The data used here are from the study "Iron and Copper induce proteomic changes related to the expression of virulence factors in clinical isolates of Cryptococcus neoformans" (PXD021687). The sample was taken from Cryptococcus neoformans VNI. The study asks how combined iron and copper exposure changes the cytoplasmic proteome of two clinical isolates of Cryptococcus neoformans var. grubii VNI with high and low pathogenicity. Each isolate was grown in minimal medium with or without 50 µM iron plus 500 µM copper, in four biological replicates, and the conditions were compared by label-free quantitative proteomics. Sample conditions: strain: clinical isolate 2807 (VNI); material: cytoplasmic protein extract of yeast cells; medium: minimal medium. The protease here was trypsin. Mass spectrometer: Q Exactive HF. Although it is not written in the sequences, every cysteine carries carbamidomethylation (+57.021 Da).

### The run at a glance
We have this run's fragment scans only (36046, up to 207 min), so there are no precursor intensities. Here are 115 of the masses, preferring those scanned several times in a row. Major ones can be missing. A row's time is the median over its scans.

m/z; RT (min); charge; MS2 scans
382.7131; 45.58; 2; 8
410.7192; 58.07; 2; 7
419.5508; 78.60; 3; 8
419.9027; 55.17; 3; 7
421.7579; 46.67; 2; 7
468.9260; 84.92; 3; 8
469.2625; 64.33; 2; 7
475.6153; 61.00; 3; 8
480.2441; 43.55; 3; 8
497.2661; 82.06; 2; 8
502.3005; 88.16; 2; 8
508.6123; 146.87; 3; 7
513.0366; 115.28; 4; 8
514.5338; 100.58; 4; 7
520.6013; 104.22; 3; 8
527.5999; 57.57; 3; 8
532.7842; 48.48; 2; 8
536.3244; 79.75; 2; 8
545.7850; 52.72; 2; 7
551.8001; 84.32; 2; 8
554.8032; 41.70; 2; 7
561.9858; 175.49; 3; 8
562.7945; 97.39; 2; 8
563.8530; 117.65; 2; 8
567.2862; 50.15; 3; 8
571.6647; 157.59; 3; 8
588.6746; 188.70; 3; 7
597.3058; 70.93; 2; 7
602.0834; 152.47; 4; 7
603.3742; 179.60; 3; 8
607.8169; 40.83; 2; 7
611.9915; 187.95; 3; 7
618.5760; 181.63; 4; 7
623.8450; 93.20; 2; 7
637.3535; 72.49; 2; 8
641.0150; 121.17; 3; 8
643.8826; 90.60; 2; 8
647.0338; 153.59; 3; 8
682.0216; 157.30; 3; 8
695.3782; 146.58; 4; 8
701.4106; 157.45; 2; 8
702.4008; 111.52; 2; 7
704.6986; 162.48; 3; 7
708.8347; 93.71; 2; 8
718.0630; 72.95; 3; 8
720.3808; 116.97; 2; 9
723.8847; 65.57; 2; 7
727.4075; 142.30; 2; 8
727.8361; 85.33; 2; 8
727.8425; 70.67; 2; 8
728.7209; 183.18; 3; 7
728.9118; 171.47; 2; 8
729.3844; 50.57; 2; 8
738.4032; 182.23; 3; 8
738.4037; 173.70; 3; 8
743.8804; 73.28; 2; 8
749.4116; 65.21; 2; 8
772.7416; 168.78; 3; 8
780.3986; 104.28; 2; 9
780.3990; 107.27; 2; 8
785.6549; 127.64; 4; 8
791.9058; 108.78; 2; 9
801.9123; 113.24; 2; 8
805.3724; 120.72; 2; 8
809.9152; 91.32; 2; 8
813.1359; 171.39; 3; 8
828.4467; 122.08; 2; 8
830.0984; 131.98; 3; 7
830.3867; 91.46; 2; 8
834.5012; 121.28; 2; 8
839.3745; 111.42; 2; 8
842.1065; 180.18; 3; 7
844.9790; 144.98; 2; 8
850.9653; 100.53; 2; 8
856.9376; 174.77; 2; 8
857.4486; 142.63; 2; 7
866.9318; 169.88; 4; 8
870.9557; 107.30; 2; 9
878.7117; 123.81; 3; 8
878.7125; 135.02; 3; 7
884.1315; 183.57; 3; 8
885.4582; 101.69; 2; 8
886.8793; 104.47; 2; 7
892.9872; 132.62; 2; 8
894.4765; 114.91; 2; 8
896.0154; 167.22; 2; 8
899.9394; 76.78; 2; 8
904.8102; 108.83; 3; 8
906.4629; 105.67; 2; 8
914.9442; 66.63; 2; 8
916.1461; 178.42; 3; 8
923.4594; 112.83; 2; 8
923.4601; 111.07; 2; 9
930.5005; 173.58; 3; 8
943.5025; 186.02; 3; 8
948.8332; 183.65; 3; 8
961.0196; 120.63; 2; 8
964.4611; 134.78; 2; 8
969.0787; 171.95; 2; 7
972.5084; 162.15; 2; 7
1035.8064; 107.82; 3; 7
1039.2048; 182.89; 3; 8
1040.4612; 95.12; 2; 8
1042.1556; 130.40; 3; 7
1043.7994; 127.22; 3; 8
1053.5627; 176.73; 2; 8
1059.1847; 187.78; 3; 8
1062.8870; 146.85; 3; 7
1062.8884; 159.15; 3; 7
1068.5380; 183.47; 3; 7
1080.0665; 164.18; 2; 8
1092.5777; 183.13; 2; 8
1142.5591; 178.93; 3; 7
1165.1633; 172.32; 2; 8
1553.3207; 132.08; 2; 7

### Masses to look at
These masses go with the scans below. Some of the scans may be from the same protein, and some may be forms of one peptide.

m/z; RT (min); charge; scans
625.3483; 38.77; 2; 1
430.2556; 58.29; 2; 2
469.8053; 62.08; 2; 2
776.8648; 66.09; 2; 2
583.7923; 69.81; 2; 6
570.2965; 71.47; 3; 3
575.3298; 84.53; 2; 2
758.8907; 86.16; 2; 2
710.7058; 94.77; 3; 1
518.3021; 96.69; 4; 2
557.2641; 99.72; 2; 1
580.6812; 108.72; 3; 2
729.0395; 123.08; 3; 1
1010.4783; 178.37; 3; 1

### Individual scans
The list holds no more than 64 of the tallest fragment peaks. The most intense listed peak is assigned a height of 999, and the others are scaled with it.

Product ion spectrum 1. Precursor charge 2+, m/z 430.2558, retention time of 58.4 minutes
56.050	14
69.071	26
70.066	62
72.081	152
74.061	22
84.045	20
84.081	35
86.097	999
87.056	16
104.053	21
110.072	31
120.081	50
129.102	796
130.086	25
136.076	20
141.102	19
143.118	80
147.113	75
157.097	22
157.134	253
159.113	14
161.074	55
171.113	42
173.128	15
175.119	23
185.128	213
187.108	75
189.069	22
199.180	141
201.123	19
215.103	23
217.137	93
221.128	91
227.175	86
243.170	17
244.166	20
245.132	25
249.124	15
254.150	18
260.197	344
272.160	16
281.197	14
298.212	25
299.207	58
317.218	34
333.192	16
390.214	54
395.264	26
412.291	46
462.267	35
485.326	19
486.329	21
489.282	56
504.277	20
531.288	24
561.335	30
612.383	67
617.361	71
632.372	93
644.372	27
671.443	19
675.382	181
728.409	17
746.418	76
Ions assigned: 72.081 [immonium V] | 84.081 [immonium K-NH3] | 86.097 [immonium L/I] | 129.102 [y1-H2O] | 130.086 [y1-NH3] | 147.113 [y1] | 157.097 [int(VG)] | 157.134 [a2] | 159.113 [int(SV-CO)] | 185.128 [b2] | 187.108 [int(SV)] | 244.166 [a3] | 254.150 [b3-H2O] | 272.160 [b3] | 333.192 [y2] | 390.214 [y3] | 489.282 [y4] | 675.382 [y6] | 728.409 [y7-H2O] | 746.418 [y7]
Match: IASVVGWK
How sure: confident, 99%
Competing matches: none
Protein: Hypoxia up-regulated 1 (CNAG_03899, J9VLF7)

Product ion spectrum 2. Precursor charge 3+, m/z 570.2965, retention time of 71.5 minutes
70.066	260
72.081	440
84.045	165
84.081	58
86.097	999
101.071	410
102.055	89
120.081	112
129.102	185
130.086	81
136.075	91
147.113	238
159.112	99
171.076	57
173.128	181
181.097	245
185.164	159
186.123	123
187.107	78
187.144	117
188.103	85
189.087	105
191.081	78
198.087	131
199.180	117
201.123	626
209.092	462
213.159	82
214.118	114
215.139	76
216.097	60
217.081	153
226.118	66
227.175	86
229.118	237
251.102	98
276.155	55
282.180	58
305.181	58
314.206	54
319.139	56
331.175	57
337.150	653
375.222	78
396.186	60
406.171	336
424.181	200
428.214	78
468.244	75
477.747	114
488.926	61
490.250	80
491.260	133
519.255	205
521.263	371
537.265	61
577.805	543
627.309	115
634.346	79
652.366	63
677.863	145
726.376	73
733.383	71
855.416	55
Ions assigned: 70.066 [immonium P] | 72.081 [immonium V] | 84.045 [immonium E-H2O] | 84.081 [immonium K-NH3] | 86.097 [immonium L/I] | 101.071 [immonium Q] | 102.055 [a1] | 129.102 [y1-H2O] | 130.086 [y1-NH3] | 147.113 [y1] | 159.112 [int(SV-CO)] | 173.128 [int(SI-CO)] | 187.107 [int(SV)] | 188.103 [int(QS-CO)] | 198.087 [int(QS-H2O)] | 199.180 [int(IL-CO)] | 201.123 [int(SI)] | 209.092 [b2-H2O] | 216.097 [int(QS)] | 226.118 [int(PQ)] | 227.175 [int(IL)] | 229.118 [int(VE)] | 276.155 [y2] | 314.206 [int(SIL)] | 337.150 [b3-H2O] | 375.222 [y3] | 424.181 [b4-H2O] | 428.214 [y7++] | 477.747 [y8++] | 490.250 [y4] | 521.263 [y9++] | 537.265 [b5-H2O] | 577.805 [y10++] | 627.309 [y5] | 634.346 [y11++] | 677.863 [y12++] | 726.376 [y6] | 733.383 [y13-NH3++] | 855.416 [y7]
Match: EPQSILSVEVHDVEK
How sure: confident, 99%
Competing matches: none
Protein: Hypoxia up-regulated 1 (CNAG_03899, J9VLF7)

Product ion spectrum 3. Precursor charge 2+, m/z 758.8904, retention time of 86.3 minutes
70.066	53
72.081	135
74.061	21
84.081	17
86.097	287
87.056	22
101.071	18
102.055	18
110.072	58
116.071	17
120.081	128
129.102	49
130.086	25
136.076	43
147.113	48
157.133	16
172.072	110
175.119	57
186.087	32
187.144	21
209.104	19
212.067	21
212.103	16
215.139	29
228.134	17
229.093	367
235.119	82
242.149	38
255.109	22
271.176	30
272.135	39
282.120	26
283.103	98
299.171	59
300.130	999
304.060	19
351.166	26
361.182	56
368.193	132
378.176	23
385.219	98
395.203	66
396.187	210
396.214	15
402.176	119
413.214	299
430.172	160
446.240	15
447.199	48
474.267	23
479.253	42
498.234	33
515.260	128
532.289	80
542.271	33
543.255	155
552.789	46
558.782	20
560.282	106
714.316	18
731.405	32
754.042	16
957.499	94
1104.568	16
Ions assigned: 70.066 [immonium P] | 72.081 [immonium V] | 74.061 [immonium T] | 86.097 [immonium L/I] | 87.056 [a1] | 102.055 [immonium E] | 120.081 [immonium F] | 172.072 [b2] | 175.119 [y1] | 186.087 [int(GGA)] | 212.067 [b3-NH3] | 229.093 [b3] | 242.149 [int(GAI)] | 272.135 [a4] | 282.120 [b4-H2O] | 283.103 [b4-NH3] | 299.171 [int(GGAI)] | 300.130 [b4] | 361.182 [y3] | 385.219 [a5] | 395.203 [b5-H2O] | 396.187 [b5-NH3] | 413.214 [b5] | 474.267 [y4] | 479.253 [y9++] | 532.289 [a6] | 542.271 [b6-H2O] | 543.255 [b6-NH3] | 552.789 [y10++] | 560.282 [b6] | 731.405 [y7] | 957.499 [y9] | 1104.568 [y10]
Match: NGGAIFPEGTVLGER
How sure: confident, 99%
Competing matches: none
Protein: Hypoxia up-regulated 1 (CNAG_03899, J9VLF7)

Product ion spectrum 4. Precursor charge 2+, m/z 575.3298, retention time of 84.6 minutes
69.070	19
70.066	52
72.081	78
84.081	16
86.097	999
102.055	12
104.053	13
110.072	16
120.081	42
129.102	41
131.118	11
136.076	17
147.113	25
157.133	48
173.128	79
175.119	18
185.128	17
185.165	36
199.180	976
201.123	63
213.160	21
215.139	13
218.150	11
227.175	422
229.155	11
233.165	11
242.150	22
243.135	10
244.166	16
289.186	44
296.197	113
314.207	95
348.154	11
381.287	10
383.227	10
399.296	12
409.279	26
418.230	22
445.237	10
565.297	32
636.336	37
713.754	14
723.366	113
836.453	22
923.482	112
Ions assigned: 84.081 [immonium K-NH3] | 86.097 [immonium L/I] | 102.055 [immonium E] | 120.081 [immonium F] | 129.102 [y1-H2O] | 147.113 [y1] | 199.180 [a2] | 201.123 [y2-NH3] | 218.150 [y2] | 227.175 [b2] | 289.186 [y3] | 296.197 [b3-H2O] | 314.207 [b3] | 348.154 [int(AFE)] | 409.279 [b4-H2O] | 418.230 [y4] | 565.297 [y5] | 636.336 [y6] | 723.366 [y7] | 836.453 [y8] | 923.482 [y9]
Match: IISISAFEAAK
How sure: confident, 99%
Competing matches: none
Protein: Hypoxia up-regulated 1 (CNAG_03899, J9VLF7)

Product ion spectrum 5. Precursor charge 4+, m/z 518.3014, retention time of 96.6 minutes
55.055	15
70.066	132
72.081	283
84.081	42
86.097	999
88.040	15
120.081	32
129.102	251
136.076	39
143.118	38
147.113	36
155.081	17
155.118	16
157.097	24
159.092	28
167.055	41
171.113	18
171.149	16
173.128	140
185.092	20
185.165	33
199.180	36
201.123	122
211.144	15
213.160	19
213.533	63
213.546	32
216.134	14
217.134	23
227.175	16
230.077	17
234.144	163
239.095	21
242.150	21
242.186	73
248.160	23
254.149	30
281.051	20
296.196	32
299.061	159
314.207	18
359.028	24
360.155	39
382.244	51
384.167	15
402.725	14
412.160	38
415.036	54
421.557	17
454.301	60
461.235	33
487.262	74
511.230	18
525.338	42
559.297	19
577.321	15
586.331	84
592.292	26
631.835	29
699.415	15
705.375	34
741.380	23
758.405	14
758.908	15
Ions assigned: 70.066 [immonium P] | 72.081 [immonium V] | 84.081 [immonium K-NH3] | 86.097 [immonium L/I] | 88.040 [immonium D] | 120.081 [immonium F] | 129.102 [y1-H2O] | 147.113 [y1] | 155.081 [int(PG)] | 157.097 [int(GV)] | 173.128 [a2] | 185.165 [int(VL-CO)] | 199.180 [int(LI-CO)] | 201.123 [b2] | 213.160 [int(VL)] | 216.134 [y2-H2O] | 227.175 [int(LI)] | 234.144 [y2] | 242.186 [int(IK)] | 254.149 [int(PGV)] | 296.196 [b3-H2O] | 314.207 [b3] | 360.155 [int(PFD)] | 382.244 [int(KPGV)] | 402.725 [y7++] | 421.557 [y11+++] | 461.235 [int(FDVV)] | 586.331 [y16+++] | 592.292 [y5] | 631.835 [y11++] | 705.375 [y6] | 758.405 [y14++] | 758.908 [y14++ M+1]
Match: LSLIKPGVPFDVVLDKDSK
How sure: confident, 99%
Competing matches: none
Protein: Hypoxia up-regulated 1 (CNAG_03899, J9VLF7)

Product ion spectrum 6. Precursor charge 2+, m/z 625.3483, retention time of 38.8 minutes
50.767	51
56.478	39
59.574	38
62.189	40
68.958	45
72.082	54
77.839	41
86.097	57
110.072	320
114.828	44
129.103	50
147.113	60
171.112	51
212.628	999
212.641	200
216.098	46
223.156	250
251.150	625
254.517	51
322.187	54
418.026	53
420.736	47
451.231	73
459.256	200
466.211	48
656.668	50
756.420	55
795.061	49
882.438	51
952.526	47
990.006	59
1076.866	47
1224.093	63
Ions assigned: 72.082 [immonium V] | 86.097 [immonium L/I] | 110.072 [immonium H] | 129.103 [y1-H2O] | 147.113 [y1] | 216.098 [int(AGS)] | 223.156 [a2] | 251.150 [b2] | 322.187 [b3] | 451.231 [b4] | 459.256 [y5]
Match: HLAELVQPAGSK
How sure: probable, 90%
Competing matches: none
Protein: Hypoxia up-regulated 1 (CNAG_03899, J9VLF7)

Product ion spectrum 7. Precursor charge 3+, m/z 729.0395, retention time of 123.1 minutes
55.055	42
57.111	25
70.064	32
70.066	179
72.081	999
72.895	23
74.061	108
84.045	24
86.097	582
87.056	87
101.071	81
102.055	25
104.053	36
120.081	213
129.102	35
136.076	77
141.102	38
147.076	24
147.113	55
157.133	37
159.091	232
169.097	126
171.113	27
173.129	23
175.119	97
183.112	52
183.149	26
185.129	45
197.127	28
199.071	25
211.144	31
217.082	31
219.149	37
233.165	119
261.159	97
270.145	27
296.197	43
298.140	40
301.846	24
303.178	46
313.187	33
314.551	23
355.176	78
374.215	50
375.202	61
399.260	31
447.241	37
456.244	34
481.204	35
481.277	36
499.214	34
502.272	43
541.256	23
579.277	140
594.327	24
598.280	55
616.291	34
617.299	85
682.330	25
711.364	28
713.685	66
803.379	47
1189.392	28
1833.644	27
Ions assigned: 70.066 [immonium P] | 72.081 [immonium V] | 74.061 [immonium T] | 84.045 [immonium E-H2O] | 86.097 [immonium L/I] | 87.056 [immonium N] | 101.071 [immonium Q] | 102.055 [a1] | 141.102 [int(PA-CO)] | 159.091 [immonium W] | 169.097 [int(PA)] | 175.119 [y1] | 197.127 [int(VP)] | 199.071 [b2-H2O] | 217.082 [b2] | 298.140 [b3-H2O] | 303.178 [y2] | 355.176 [int(PAW)] | 374.215 [y3] | 399.260 [int(SVIV)] | 499.214 [b5-H2O] | 502.272 [y4] | 541.256 [int(PAWW)] | 579.277 [y9++] | 598.280 [b6-H2O] | 616.291 [b6] | 617.299 [y5] | 711.364 [b7-H2O] | 803.379 [y6]
Match: ESVNSVIVTVPAWWDQAQR
How sure: confident, 99%
Competing matches: none
Protein: Hypoxia up-regulated 1 (CNAG_03899, J9VLF7)

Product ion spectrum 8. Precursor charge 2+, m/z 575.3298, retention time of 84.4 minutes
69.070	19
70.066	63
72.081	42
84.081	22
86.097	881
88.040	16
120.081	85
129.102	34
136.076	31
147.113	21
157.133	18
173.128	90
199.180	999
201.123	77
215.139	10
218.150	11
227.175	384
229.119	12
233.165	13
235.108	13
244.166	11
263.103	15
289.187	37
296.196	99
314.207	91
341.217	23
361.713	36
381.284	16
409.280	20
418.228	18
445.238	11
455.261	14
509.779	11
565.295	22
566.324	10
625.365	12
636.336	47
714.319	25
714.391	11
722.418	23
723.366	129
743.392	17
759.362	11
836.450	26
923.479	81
The same precursor as scan 4 and at about the same time. Shared peaks include scan 4's y2, y3, y4, y5, y6, y7, y8 and y9.
Ions assigned: 84.081 [immonium K-NH3] | 86.097 [immonium L/I] | 120.081 [immonium F] | 129.102 [y1-H2O] | 147.113 [y1] | 199.180 [a2] | 201.123 [y2-NH3] | 218.150 [y2] | 227.175 [b2] | 289.187 [y3] | 296.196 [b3-H2O] | 314.207 [b3] | 409.280 [b4-H2O] | 418.228 [y4] | 509.779 [y10-H2O++] | 565.295 [y5] | 566.324 [prec-H2O++] | 636.336 [y6] | 723.366 [y7] | 836.450 [y8] | 923.479 [y9]
Match: IISISAFEAAK
How sure: confident, 99%
Competing matches: none
Protein: Hypoxia up-regulated 1 (CNAG_03899, J9VLF7)
Probably mixed in: KGSLLEDFDPAVNPPK, 3+, precursor 576.31. Ions: 244.166 [y2] | 341.217 [y3] | 455.261 [y4] | 625.365 [y6] | 722.418 [y7] | 743.392 [b7]

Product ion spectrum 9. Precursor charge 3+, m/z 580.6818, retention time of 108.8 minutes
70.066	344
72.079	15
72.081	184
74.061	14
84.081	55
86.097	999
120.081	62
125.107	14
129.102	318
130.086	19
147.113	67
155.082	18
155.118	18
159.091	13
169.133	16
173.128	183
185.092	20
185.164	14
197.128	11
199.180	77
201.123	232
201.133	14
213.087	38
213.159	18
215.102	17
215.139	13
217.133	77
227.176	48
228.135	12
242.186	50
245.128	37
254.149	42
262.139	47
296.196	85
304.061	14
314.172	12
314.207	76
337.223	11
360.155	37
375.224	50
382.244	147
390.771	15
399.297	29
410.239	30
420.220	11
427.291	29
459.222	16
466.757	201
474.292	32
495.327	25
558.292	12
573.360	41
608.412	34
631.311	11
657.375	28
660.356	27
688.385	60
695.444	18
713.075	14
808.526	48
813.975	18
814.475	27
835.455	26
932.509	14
Relative to scan 5, this peptide measures about 330.15 Da lighter. Shared peaks include that scan's b2, b3 and y1. Moved by the same mass, divided by the ion's charge: that scan's y5 to 262.139 (y2 here), y6 to 375.224 (y3 here), y11++ to 466.757 (y8++ here).
Ions assigned: 70.066 [immonium P] | 72.081 [immonium V] | 74.061 [y1++] | 84.081 [immonium K-NH3] | 86.097 [immonium L/I] | 120.081 [immonium F] | 129.102 [y1-H2O] | 130.086 [y1-NH3] | 147.113 [y1] | 155.082 [int(PG)] | 169.133 [int(VP-CO)] | 173.128 [a2] | 185.164 [int(VL-CO)] | 197.128 [int(VP)] | 199.180 [int(LI-CO)] | 201.123 [b2] | 213.159 [int(VL)] | 215.102 [int(DV)] | 217.133 [int(PF-CO)] | 227.176 [int(LI)] | 242.186 [int(IK)] | 245.128 [int(PF)] | 254.149 [int(PGV)] | 262.139 [y2] | 296.196 [b3-H2O] | 314.172 [int(DVV)] | 314.207 [b3] | 360.155 [int(PFD)] | 375.224 [y3] | 382.244 [int(KPGV)] | 399.297 [a4] | 427.291 [b4] | 459.222 [int(VPFD)] | 466.757 [y8++] | 474.292 [y4] | 558.292 [int(PFDVV)] | 573.360 [y5] | 657.375 [y12++] | 688.385 [y6] | 808.526 [b8] | 813.975 [y15++] | 814.475 [y15++ M+1] | 835.455 [y7] | 932.509 [y8]
Match: LSLIKPGVPFDVVLDK
How sure: confident, 99%
Competing matches: none
Protein: Hypoxia up-regulated 1 (CNAG_03899, J9VLF7)

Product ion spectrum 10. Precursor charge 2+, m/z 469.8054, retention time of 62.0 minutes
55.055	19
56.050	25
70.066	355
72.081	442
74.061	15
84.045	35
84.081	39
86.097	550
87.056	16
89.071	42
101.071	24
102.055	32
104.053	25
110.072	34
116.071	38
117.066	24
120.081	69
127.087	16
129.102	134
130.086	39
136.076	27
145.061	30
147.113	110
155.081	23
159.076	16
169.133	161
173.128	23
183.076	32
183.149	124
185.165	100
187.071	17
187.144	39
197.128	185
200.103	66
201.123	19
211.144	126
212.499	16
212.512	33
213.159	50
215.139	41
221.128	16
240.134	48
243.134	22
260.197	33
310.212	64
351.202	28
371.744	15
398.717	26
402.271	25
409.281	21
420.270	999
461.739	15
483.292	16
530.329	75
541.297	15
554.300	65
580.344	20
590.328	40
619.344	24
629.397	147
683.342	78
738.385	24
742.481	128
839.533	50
Ions assigned: 70.066 [immonium P] | 72.081 [immonium V] | 84.045 [immonium Q-NH3] | 84.081 [immonium K-NH3] | 86.097 [immonium L/I] | 101.071 [immonium Q] | 129.102 [y1-H2O] | 130.086 [y1-NH3] | 147.113 [y1] | 169.133 [a2] | 183.149 [int(PL-CO)] | 185.165 [int(LV-CO)] | 197.128 [b2] | 200.103 [int(QA)] | 211.144 [int(PL)] | 213.159 [int(LV)] | 260.197 [y2] | 310.212 [b3] | 371.744 [y7++] | 402.271 [y4] | 409.281 [b4] | 420.270 [y8++] | 530.329 [y5] | 580.344 [int(PLVQAA)] | 629.397 [y6] | 742.481 [y7] | 839.533 [y8]
Match: VPLVQAALK
How sure: confident, 99%
Competing matches: none
Protein: Hypoxia up-regulated 1 (CNAG_03899, J9VLF7)

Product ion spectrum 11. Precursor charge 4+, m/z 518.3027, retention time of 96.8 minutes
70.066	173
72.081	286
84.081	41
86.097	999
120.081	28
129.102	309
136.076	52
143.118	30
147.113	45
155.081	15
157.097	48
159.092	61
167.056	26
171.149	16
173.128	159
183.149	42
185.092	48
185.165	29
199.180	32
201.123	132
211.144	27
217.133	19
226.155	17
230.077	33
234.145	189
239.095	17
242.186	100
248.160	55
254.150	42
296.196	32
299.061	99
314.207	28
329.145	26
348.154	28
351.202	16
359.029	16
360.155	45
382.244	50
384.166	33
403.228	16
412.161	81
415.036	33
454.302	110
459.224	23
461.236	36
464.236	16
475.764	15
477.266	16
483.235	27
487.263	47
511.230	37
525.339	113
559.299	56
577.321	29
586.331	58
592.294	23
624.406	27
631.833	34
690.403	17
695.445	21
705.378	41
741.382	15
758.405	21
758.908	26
The same precursor as scan 5 and at about the same time. Shared peaks include that scan's b3, y1, y2, y5, y6, y11++, y14++ and y16+++.
Ions assigned: 70.066 [immonium P] | 72.081 [immonium V] | 84.081 [immonium K-NH3] | 86.097 [immonium L/I] | 120.081 [immonium F] | 129.102 [y1-H2O] | 147.113 [y1] | 155.081 [int(PG)] | 157.097 [int(GV)] | 173.128 [a2] | 201.123 [b2] | 226.155 [int(KP)] | 234.145 [y2] | 242.186 [int(IK)] | 254.150 [int(PGV)] | 296.196 [b3-H2O] | 314.207 [b3] | 351.202 [int(PGVP)] | 360.155 [int(PFD)] | 382.244 [int(KPGV)] | 459.224 [int(VPFD)] | 461.236 [int(FDVV)] | 477.266 [y4] | 586.331 [y16+++] | 592.294 [y5] | 631.833 [y11++] | 705.378 [y6] | 758.405 [y14++] | 758.908 [y14++ M+1]
Match: LSLIKPGVPFDVVLDKDSK
How sure: confident, 99%
Competing matches: none
Protein: Hypoxia up-regulated 1 (CNAG_03899, J9VLF7)

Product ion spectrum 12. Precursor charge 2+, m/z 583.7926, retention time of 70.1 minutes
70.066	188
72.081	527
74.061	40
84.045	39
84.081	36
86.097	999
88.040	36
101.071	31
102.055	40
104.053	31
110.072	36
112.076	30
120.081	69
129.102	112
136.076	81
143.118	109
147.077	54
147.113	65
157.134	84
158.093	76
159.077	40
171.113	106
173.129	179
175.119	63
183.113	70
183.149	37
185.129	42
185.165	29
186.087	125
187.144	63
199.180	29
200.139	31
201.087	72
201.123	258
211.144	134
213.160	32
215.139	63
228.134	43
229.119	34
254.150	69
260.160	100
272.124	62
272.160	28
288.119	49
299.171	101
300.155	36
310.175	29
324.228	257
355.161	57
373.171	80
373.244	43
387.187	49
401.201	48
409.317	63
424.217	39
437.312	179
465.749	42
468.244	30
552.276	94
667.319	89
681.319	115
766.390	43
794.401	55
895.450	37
Ions assigned: 72.081 [immonium V] | 74.061 [immonium T] | 84.045 [immonium E-H2O] | 86.097 [immonium L/I] | 88.040 [immonium D] | 102.055 [immonium E] | 120.081 [immonium F] | 158.093 [y1-NH3] | 175.119 [y1] | 272.124 [b3] | 355.161 [b4-H2O] | 373.171 [b4] | 468.244 [b5-H2O] | 552.276 [y4] | 681.319 [y5] | 794.401 [y6] | 895.450 [y7]
Match: GDVTLEFTER
How sure: likely, 75%
Competing matches: ISAEVGWNYK (unlikely, 10%)
Protein: Hypoxia up-regulated 1 (CNAG_03899, J9VLF7), if the peptide is right

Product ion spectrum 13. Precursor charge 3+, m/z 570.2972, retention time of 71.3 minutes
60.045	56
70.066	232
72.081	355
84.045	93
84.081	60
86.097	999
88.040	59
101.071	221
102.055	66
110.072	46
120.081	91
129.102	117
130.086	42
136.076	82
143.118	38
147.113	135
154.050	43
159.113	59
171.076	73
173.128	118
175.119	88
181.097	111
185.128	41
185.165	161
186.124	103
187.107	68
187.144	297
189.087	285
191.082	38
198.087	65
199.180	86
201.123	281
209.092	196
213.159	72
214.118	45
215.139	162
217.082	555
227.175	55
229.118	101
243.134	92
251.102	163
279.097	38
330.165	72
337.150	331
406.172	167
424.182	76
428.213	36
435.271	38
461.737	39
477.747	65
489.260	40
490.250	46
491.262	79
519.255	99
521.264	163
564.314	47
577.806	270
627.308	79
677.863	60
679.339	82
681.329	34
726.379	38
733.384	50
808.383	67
The same precursor as scan 2 and at about the same time. Shared peaks include scan 2's y4, y5, y6, y7++, y8++, y9++, y10++ and y12++.
Ions assigned: 60.045 [immonium S] | 70.066 [immonium P] | 72.081 [immonium V] | 84.045 [immonium E-H2O] | 84.081 [immonium K-NH3] | 86.097 [immonium L/I] | 88.040 [immonium D] | 101.071 [immonium Q] | 102.055 [a1] | 110.072 [immonium H] | 129.102 [y1-H2O] | 130.086 [y1-NH3] | 147.113 [y1] | 159.113 [int(SV-CO)] | 173.128 [int(SI-CO)] | 187.107 [int(SV)] | 199.180 [int(IL-CO)] | 201.123 [int(SI)] | 209.092 [b2-H2O] | 227.175 [int(IL)] | 229.118 [int(VE)] | 337.150 [b3-H2O] | 424.182 [b4-H2O] | 428.213 [y7++] | 477.747 [y8++] | 490.250 [y4] | 521.264 [y9++] | 577.806 [y10++] | 627.308 [y5] | 677.863 [y12++] | 726.379 [y6] | 733.384 [y13-NH3++]
Match: EPQSILSVEVHDVEK
How sure: confident, 99%
Competing matches: none
Protein: Hypoxia up-regulated 1 (CNAG_03899, J9VLF7)

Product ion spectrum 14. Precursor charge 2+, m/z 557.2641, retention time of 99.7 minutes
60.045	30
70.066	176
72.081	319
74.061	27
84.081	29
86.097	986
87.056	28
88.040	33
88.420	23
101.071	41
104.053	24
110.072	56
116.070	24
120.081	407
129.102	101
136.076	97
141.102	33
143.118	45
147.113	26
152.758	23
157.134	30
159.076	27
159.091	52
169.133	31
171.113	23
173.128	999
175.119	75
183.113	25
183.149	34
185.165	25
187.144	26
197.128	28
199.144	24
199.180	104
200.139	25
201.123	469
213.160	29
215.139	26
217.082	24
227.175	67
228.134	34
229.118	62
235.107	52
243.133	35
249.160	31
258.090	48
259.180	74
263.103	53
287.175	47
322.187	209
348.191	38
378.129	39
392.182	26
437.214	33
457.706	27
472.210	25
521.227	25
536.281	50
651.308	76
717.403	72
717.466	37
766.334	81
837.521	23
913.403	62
Ions assigned: 60.045 [a1] | 72.081 [immonium V] | 86.097 [immonium L/I] | 88.040 [immonium D] | 120.081 [immonium F] | 173.128 [a2] | 175.119 [y1] | 183.113 [b2-H2O] | 201.123 [b2] | 235.107 [int(FD-CO)] | 263.103 [int(FD)] | 322.187 [y2] | 348.191 [b3] | 378.129 [int(FDD)] | 437.214 [y3] | 536.281 [y4] | 651.308 [y5] | 766.334 [y6] | 913.403 [y7]
Match: SLFDDVDFR
How sure: confident, 99%
Competing matches: none
Protein: Hypoxia up-regulated 1 (CNAG_03899, J9VLF7)

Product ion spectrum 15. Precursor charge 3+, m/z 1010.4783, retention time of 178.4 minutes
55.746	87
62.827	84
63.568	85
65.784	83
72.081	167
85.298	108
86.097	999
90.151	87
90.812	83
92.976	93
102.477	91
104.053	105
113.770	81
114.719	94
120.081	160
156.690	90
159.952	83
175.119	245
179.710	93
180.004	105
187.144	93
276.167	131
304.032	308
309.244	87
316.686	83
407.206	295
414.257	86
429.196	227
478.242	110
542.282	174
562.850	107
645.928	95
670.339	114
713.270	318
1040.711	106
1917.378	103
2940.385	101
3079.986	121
Ions assigned: 72.081 [immonium V] | 86.097 [immonium L/I] | 104.053 [immonium M] | 175.119 [y1] | 276.167 [y2] | 407.206 [y3] | 429.196 [b4] | 478.242 [y4] | 542.282 [b5] | 670.339 [b6]
Match: DALELQGMNCLAMISEGTGVALNYAMTR
How sure: probable, 90%
Competing matches: none
Protein: Hypoxia up-regulated 1 (CNAG_03899, J9VLF7)

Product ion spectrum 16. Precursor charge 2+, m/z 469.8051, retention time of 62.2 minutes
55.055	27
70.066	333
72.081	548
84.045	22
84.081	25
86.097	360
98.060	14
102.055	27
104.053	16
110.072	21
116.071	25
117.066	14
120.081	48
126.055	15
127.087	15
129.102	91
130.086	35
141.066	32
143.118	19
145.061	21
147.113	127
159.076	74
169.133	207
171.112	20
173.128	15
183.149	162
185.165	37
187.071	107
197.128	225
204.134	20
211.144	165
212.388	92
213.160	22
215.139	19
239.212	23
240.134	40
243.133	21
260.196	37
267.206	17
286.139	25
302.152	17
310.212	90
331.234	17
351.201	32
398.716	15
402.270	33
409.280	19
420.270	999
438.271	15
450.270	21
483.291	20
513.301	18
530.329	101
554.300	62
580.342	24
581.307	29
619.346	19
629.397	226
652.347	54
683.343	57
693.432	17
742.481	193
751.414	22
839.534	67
Same precursor as scan 10 and at about the same time. Recurring here: that scan's y1, y2, y4, y5, y6, y7, y8 and y8++.
Ions assigned: 70.066 [immonium P] | 72.081 [immonium V] | 84.045 [immonium Q-NH3] | 84.081 [immonium K-NH3] | 86.097 [immonium L/I] | 129.102 [y1-H2O] | 130.086 [y1-NH3] | 147.113 [y1] | 169.133 [a2] | 183.149 [int(PL-CO)] | 185.165 [int(LV-CO)] | 197.128 [b2] | 211.144 [int(PL)] | 213.160 [int(LV)] | 260.196 [y2] | 310.212 [b3] | 331.234 [y3] | 402.270 [y4] | 409.280 [b4] | 420.270 [y8++] | 438.271 [int(PLVQ)] | 513.301 [y5-NH3] | 530.329 [y5] | 580.342 [int(PLVQAA)] | 629.397 [y6] | 742.481 [y7] | 839.534 [y8]
Match: VPLVQAALK
How sure: confident, 99%
Competing matches: none
Protein: Hypoxia up-regulated 1 (CNAG_03899, J9VLF7)
Probably mixed in: GEVAMVFGK, 2+, precursor 469.24. Ions: 187.071 [b2] | 204.134 [y2] | 286.139 [b3] | 351.201 [y3] | 450.270 [y4] | 581.307 [y5] | 652.347 [y6] | 751.414 [y7]

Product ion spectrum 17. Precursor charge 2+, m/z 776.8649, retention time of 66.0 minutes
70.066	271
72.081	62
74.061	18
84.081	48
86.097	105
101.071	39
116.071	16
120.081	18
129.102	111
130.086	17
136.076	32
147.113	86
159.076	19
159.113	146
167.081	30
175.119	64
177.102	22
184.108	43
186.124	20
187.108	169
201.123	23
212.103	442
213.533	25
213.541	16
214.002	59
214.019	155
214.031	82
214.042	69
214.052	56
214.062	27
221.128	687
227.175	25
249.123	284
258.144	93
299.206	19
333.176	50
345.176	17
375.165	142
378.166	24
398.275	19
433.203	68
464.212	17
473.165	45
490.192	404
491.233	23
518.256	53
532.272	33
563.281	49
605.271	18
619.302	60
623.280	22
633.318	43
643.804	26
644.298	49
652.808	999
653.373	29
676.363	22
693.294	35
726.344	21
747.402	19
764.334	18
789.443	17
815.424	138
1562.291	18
Ions assigned: 70.066 [immonium P] | 72.081 [immonium V] | 74.061 [a1] | 84.081 [immonium K-NH3] | 101.071 [immonium Q] | 120.081 [immonium F] | 129.102 [y1-H2O] | 130.086 [y1-NH3] | 136.076 [immonium Y] | 147.113 [y1] | 159.076 [int(TG)] | 184.108 [int(PN-CO)] | 201.123 [int(VT)] | 212.103 [int(PN)] | 221.128 [a2] | 249.123 [b2] | 258.144 [y2-H2O] | 333.176 [y3] | 375.165 [int(PNY)] | 490.192 [int(PNYD)] | 518.256 [y5] | 605.271 [b5-H2O] | 619.302 [y6] | 623.280 [b5] | 643.804 [y12-H2O++] | 644.298 [y12-NH3++] | 652.808 [y12++] | 726.344 [y13++] | 815.424 [y8]
Match: TFPNYDPVTGQGEK
How sure: confident, 99%
Competing matches: none
Protein: Hypoxia up-regulated 1 (CNAG_03899, J9VLF7)
Probably mixed in: SVASSDQELTVEER, 2+, precursor 775.37. Ions: 175.119 [y1] | 187.108 [b2] | 345.176 [b4] | 433.203 [y3] | 532.272 [y4] | 633.318 [y5]

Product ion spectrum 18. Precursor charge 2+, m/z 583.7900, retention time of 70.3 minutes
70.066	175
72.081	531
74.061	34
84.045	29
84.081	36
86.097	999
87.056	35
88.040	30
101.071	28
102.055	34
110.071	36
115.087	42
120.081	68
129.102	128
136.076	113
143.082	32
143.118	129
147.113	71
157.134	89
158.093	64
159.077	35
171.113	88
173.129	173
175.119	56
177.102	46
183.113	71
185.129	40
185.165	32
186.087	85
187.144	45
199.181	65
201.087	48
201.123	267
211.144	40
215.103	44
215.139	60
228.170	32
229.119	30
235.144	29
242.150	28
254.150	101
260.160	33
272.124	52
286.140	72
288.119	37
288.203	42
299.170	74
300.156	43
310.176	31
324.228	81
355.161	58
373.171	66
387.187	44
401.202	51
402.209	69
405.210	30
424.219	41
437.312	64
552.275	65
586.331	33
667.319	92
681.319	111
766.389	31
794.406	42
Ions assigned: 72.081 [immonium V] | 74.061 [immonium T] | 84.045 [immonium E-H2O] | 86.097 [immonium L/I] | 88.040 [immonium D] | 102.055 [immonium E] | 120.081 [immonium F] | 158.093 [y1-NH3] | 175.119 [y1] | 272.124 [b3] | 355.161 [b4-H2O] | 373.171 [b4] | 405.210 [y3] | 552.275 [y4] | 681.319 [y5] | 794.406 [y6]
Match: GDVTLEFTER
How sure: confident, 99%
Competing matches: none
Protein: Hypoxia up-regulated 1 (CNAG_03899, J9VLF7)

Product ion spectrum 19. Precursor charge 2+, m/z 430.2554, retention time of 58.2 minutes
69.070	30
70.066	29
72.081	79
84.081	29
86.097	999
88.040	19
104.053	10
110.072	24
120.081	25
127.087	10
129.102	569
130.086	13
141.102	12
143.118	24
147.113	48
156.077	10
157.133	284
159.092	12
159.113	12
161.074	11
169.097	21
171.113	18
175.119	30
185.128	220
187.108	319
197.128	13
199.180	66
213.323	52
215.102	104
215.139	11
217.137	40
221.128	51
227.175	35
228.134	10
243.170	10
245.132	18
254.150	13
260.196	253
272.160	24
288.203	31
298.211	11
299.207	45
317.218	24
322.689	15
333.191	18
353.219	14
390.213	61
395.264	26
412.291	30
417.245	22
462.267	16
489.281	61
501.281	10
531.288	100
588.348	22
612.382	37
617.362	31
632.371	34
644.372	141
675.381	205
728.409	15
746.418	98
The same precursor as scan 1 and at about the same time. Shared peaks include that scan's b2, b3, y1, y2, y3, y4, y6 and y7.
Ions assigned: 72.081 [immonium V] | 84.081 [immonium K-NH3] | 86.097 [immonium L/I] | 129.102 [y1-H2O] | 130.086 [y1-NH3] | 147.113 [y1] | 157.133 [a2] | 159.092 [immonium W] | 159.113 [int(SV-CO)] | 169.097 [int(SV-H2O)] | 185.128 [b2] | 187.108 [int(SV)] | 254.150 [b3-H2O] | 272.160 [b3] | 333.191 [y2] | 353.219 [b4-H2O] | 390.213 [y3] | 489.281 [y4] | 588.348 [y5] | 675.381 [y6] | 728.409 [y7-H2O] | 746.418 [y7]
Match: IASVVGWK
How sure: confident, 99%
Competing matches: none
Protein: Hypoxia up-regulated 1 (CNAG_03899, J9VLF7)

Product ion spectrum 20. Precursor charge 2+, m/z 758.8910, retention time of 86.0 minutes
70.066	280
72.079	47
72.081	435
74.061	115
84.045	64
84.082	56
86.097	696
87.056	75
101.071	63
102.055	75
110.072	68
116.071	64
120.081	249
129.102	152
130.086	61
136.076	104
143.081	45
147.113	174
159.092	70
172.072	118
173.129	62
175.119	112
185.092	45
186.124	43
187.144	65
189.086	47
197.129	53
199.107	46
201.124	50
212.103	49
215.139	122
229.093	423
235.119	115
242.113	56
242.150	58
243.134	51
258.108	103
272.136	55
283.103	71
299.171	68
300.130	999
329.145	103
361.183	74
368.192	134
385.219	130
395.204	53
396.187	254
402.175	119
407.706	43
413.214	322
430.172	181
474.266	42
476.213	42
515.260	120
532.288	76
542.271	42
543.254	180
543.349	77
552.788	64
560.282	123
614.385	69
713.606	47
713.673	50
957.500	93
Same precursor as scan 3 and at about the same time. Recurring here: that scan's b4, b5, b6, y1, y3, y4, y9 and y10++.
Ions assigned: 70.066 [immonium P] | 72.081 [immonium V] | 74.061 [immonium T] | 84.045 [immonium E-H2O] | 86.097 [immonium L/I] | 87.056 [a1] | 102.055 [immonium E] | 120.081 [immonium F] | 172.072 [b2] | 173.129 [int(TV-CO)] | 175.119 [y1] | 201.124 [int(TV)] | 229.093 [b3] | 242.150 [int(GAI)] | 272.136 [a4] | 283.103 [b4-NH3] | 299.171 [int(GGAI)] | 300.130 [b4] | 361.183 [y3] | 385.219 [a5] | 395.204 [b5-H2O] | 396.187 [b5-NH3] | 413.214 [b5] | 474.266 [y4] | 532.288 [a6] | 542.271 [b6-H2O] | 543.254 [b6-NH3] | 552.788 [y10++] | 560.282 [b6] | 957.500 [y9]
Match: NGGAIFPEGTVLGER
How sure: confident, 99%
Competing matches: none
Protein: Hypoxia up-regulated 1 (CNAG_03899, J9VLF7)

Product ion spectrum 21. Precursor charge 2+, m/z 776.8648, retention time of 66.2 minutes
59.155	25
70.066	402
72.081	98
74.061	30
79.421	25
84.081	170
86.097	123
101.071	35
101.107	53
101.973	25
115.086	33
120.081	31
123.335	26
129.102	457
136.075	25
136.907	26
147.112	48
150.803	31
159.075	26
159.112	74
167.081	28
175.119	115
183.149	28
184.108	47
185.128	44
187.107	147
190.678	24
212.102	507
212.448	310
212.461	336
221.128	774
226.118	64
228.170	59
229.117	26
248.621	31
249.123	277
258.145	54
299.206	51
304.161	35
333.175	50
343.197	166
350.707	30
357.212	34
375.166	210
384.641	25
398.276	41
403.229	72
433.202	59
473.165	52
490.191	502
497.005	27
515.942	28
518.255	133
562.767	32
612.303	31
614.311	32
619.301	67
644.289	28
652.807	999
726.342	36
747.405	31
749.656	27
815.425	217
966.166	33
Same precursor as scan 17 and at about the same time. Recurring here: that scan's b2, y1, y3, y5, y6, y8, y12++ and y13++.
Ions assigned: 70.066 [immonium P] | 72.081 [immonium V] | 74.061 [a1] | 84.081 [immonium K-NH3] | 101.071 [immonium Q] | 101.107 [immonium K] | 120.081 [immonium F] | 129.102 [y1-H2O] | 136.075 [immonium Y] | 147.112 [y1] | 159.075 [int(TG)] | 184.108 [int(PN-CO)] | 212.102 [int(PN)] | 221.128 [a2] | 249.123 [b2] | 258.145 [y2-H2O] | 333.175 [y3] | 375.166 [int(PNY)] | 490.191 [int(PNYD)] | 518.255 [y5] | 619.301 [y6] | 644.289 [y12-NH3++] | 652.807 [y12++] | 726.342 [y13++] | 815.425 [y8]
Match: TFPNYDPVTGQGEK
How sure: confident, 99%
Competing matches: none
Protein: Hypoxia up-regulated 1 (CNAG_03899, J9VLF7)

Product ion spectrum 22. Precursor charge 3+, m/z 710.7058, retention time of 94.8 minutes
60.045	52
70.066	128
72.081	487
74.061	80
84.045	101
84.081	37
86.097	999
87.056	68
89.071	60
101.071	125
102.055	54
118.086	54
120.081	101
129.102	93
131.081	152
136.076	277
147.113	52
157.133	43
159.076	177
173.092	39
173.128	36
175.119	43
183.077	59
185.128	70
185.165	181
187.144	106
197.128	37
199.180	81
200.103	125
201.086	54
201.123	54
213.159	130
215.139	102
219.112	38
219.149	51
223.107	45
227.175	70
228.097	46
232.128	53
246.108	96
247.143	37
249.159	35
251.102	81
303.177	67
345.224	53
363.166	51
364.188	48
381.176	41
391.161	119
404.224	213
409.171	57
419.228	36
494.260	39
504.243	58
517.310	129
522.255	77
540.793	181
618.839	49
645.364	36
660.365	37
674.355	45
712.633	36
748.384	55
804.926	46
Ions assigned: 60.045 [a1] | 70.066 [immonium P] | 72.081 [immonium V] | 84.045 [immonium Q-NH3] | 86.097 [immonium L/I] | 101.071 [immonium Q] | 131.081 [a2] | 136.076 [immonium Y] | 159.076 [b2] | 173.128 [int(SL-CO)] | 175.119 [y1] | 197.128 [int(VP)] | 199.180 [int(IL-CO)] | 201.123 [int(SL)] | 223.107 [int(SY-CO)] | 227.175 [int(IL)] | 228.097 [b3-H2O] | 246.108 [b3] | 251.102 [int(SY)] | 345.224 [y3] | 364.188 [int(SYI)] | 381.176 [a4] | 391.161 [b4-H2O] | 409.171 [b4] | 494.260 [a5] | 504.243 [b5-H2O] | 522.255 [b5] | 540.793 [y10++] | 618.839 [y12++] | 660.365 [y6] | 674.355 [y13-NH3++] | 748.384 [y14++] | 804.926 [y15++]
Match: SASYILMQGVPSHVSLDAVR
How sure: confident, 99%
Competing matches: none
Protein: Solute carrier family 30 (Zinc transporter), member 1 (CNAG_02806, J9VKE7)

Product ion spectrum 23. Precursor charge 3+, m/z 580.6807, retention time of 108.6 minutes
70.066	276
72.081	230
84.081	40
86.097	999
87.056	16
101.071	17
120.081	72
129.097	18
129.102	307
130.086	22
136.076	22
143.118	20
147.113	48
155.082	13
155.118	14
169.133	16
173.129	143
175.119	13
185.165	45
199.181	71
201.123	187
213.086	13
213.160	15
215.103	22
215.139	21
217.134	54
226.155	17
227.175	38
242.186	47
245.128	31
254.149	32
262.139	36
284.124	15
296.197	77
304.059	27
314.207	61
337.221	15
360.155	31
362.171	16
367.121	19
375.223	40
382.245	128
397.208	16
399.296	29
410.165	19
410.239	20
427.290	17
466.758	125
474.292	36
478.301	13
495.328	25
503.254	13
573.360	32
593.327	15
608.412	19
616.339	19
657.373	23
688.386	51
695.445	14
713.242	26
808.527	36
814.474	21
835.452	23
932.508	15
Same precursor as scan 9 and at about the same time. Shared peaks include scan 9's y3, y4, y5, y6, y7, y8, y8++ and y12++.
Ions assigned: 70.066 [immonium P] | 72.081 [immonium V] | 84.081 [immonium K-NH3] | 86.097 [immonium L/I] | 120.081 [immonium F] | 129.102 [y1-H2O] | 130.086 [y1-NH3] | 147.113 [y1] | 155.082 [int(PG)] | 173.129 [a2] | 185.165 [int(VL-CO)] | 199.181 [int(LI-CO)] | 201.123 [b2] | 213.160 [int(VL)] | 215.103 [int(DV)] | 217.134 [int(PF-CO)] | 226.155 [int(KP)] | 227.175 [int(LI)] | 242.186 [int(IK)] | 245.128 [int(PF)] | 254.149 [int(PGV)] | 262.139 [y2] | 296.197 [b3-H2O] | 314.207 [b3] | 360.155 [int(PFD)] | 362.171 [int(FDV)] | 375.223 [y3] | 382.245 [int(KPGV)] | 399.296 [a4] | 427.290 [b4] | 466.758 [y8++] | 474.292 [y4] | 573.360 [y5] | 593.327 [y11++] | 657.373 [y12++] | 688.386 [y6] | 808.527 [b8] | 835.452 [y7] | 932.508 [y8]
Match: LSLIKPGVPFDVVLDK
How sure: confident, 99%
Competing matches: none
Protein: Hypoxia up-regulated 1 (CNAG_03899, J9VLF7)

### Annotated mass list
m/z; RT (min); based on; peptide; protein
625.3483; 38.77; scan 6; HLAELVQPAGSK; Hypoxia up-regulated 1 (J9VLF7)
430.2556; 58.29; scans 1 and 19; IASVVGWK; Hypoxia up-regulated 1 (J9VLF7)
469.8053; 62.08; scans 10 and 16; VPLVQAALK; Hypoxia up-regulated 1 (J9VLF7)
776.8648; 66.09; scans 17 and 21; TFPNYDPVTGQGEK; Hypoxia up-regulated 1 (J9VLF7)
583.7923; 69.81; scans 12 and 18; GDVTLEFTER; Hypoxia up-regulated 1 (J9VLF7)
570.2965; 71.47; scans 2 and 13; EPQSILSVEVHDVEK; Hypoxia up-regulated 1 (J9VLF7)
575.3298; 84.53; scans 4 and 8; IISISAFEAAK; Hypoxia up-regulated 1 (J9VLF7)
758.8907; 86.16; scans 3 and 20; NGGAIFPEGTVLGER; Hypoxia up-regulated 1 (J9VLF7)
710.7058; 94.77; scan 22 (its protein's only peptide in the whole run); SASYILMQGVPSHVSLDAVR; Solute carrier family 30 (Zinc transporter), member 1 (J9VKE7) (rests on one peptide)
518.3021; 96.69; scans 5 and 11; LSLIKPGVPFDVVLDKDSK; Hypoxia up-regulated 1 (J9VLF7)
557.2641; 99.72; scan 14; SLFDDVDFR; Hypoxia up-regulated 1 (J9VLF7)
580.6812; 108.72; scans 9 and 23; LSLIKPGVPFDVVLDK; Hypoxia up-regulated 1 (J9VLF7)
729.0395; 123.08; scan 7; ESVNSVIVTVPAWWDQAQR; Hypoxia up-regulated 1 (J9VLF7)
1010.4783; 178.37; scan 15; DALELQGMNCLAMISEGTGVALNYAMTR; Hypoxia up-regulated 1 (J9VLF7)

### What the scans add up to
- Scans 1, 2, 3, 4, 5, 6, 7, 8, 9, 10, 11, 13, 14, 15, 16, 17, 18, 19, 20, 21 and 23: 13 peptides of Hypoxia up-regulated 1 (CNAG_03899, J9VLF7). These scans cover residues 34-52, 55-62, 150-161, 163-181, 186-227, 336-344, 393-401, 455-469, 478-487, 500-514 and 618-628 of its 898 residues. Scan 12 may belong here too.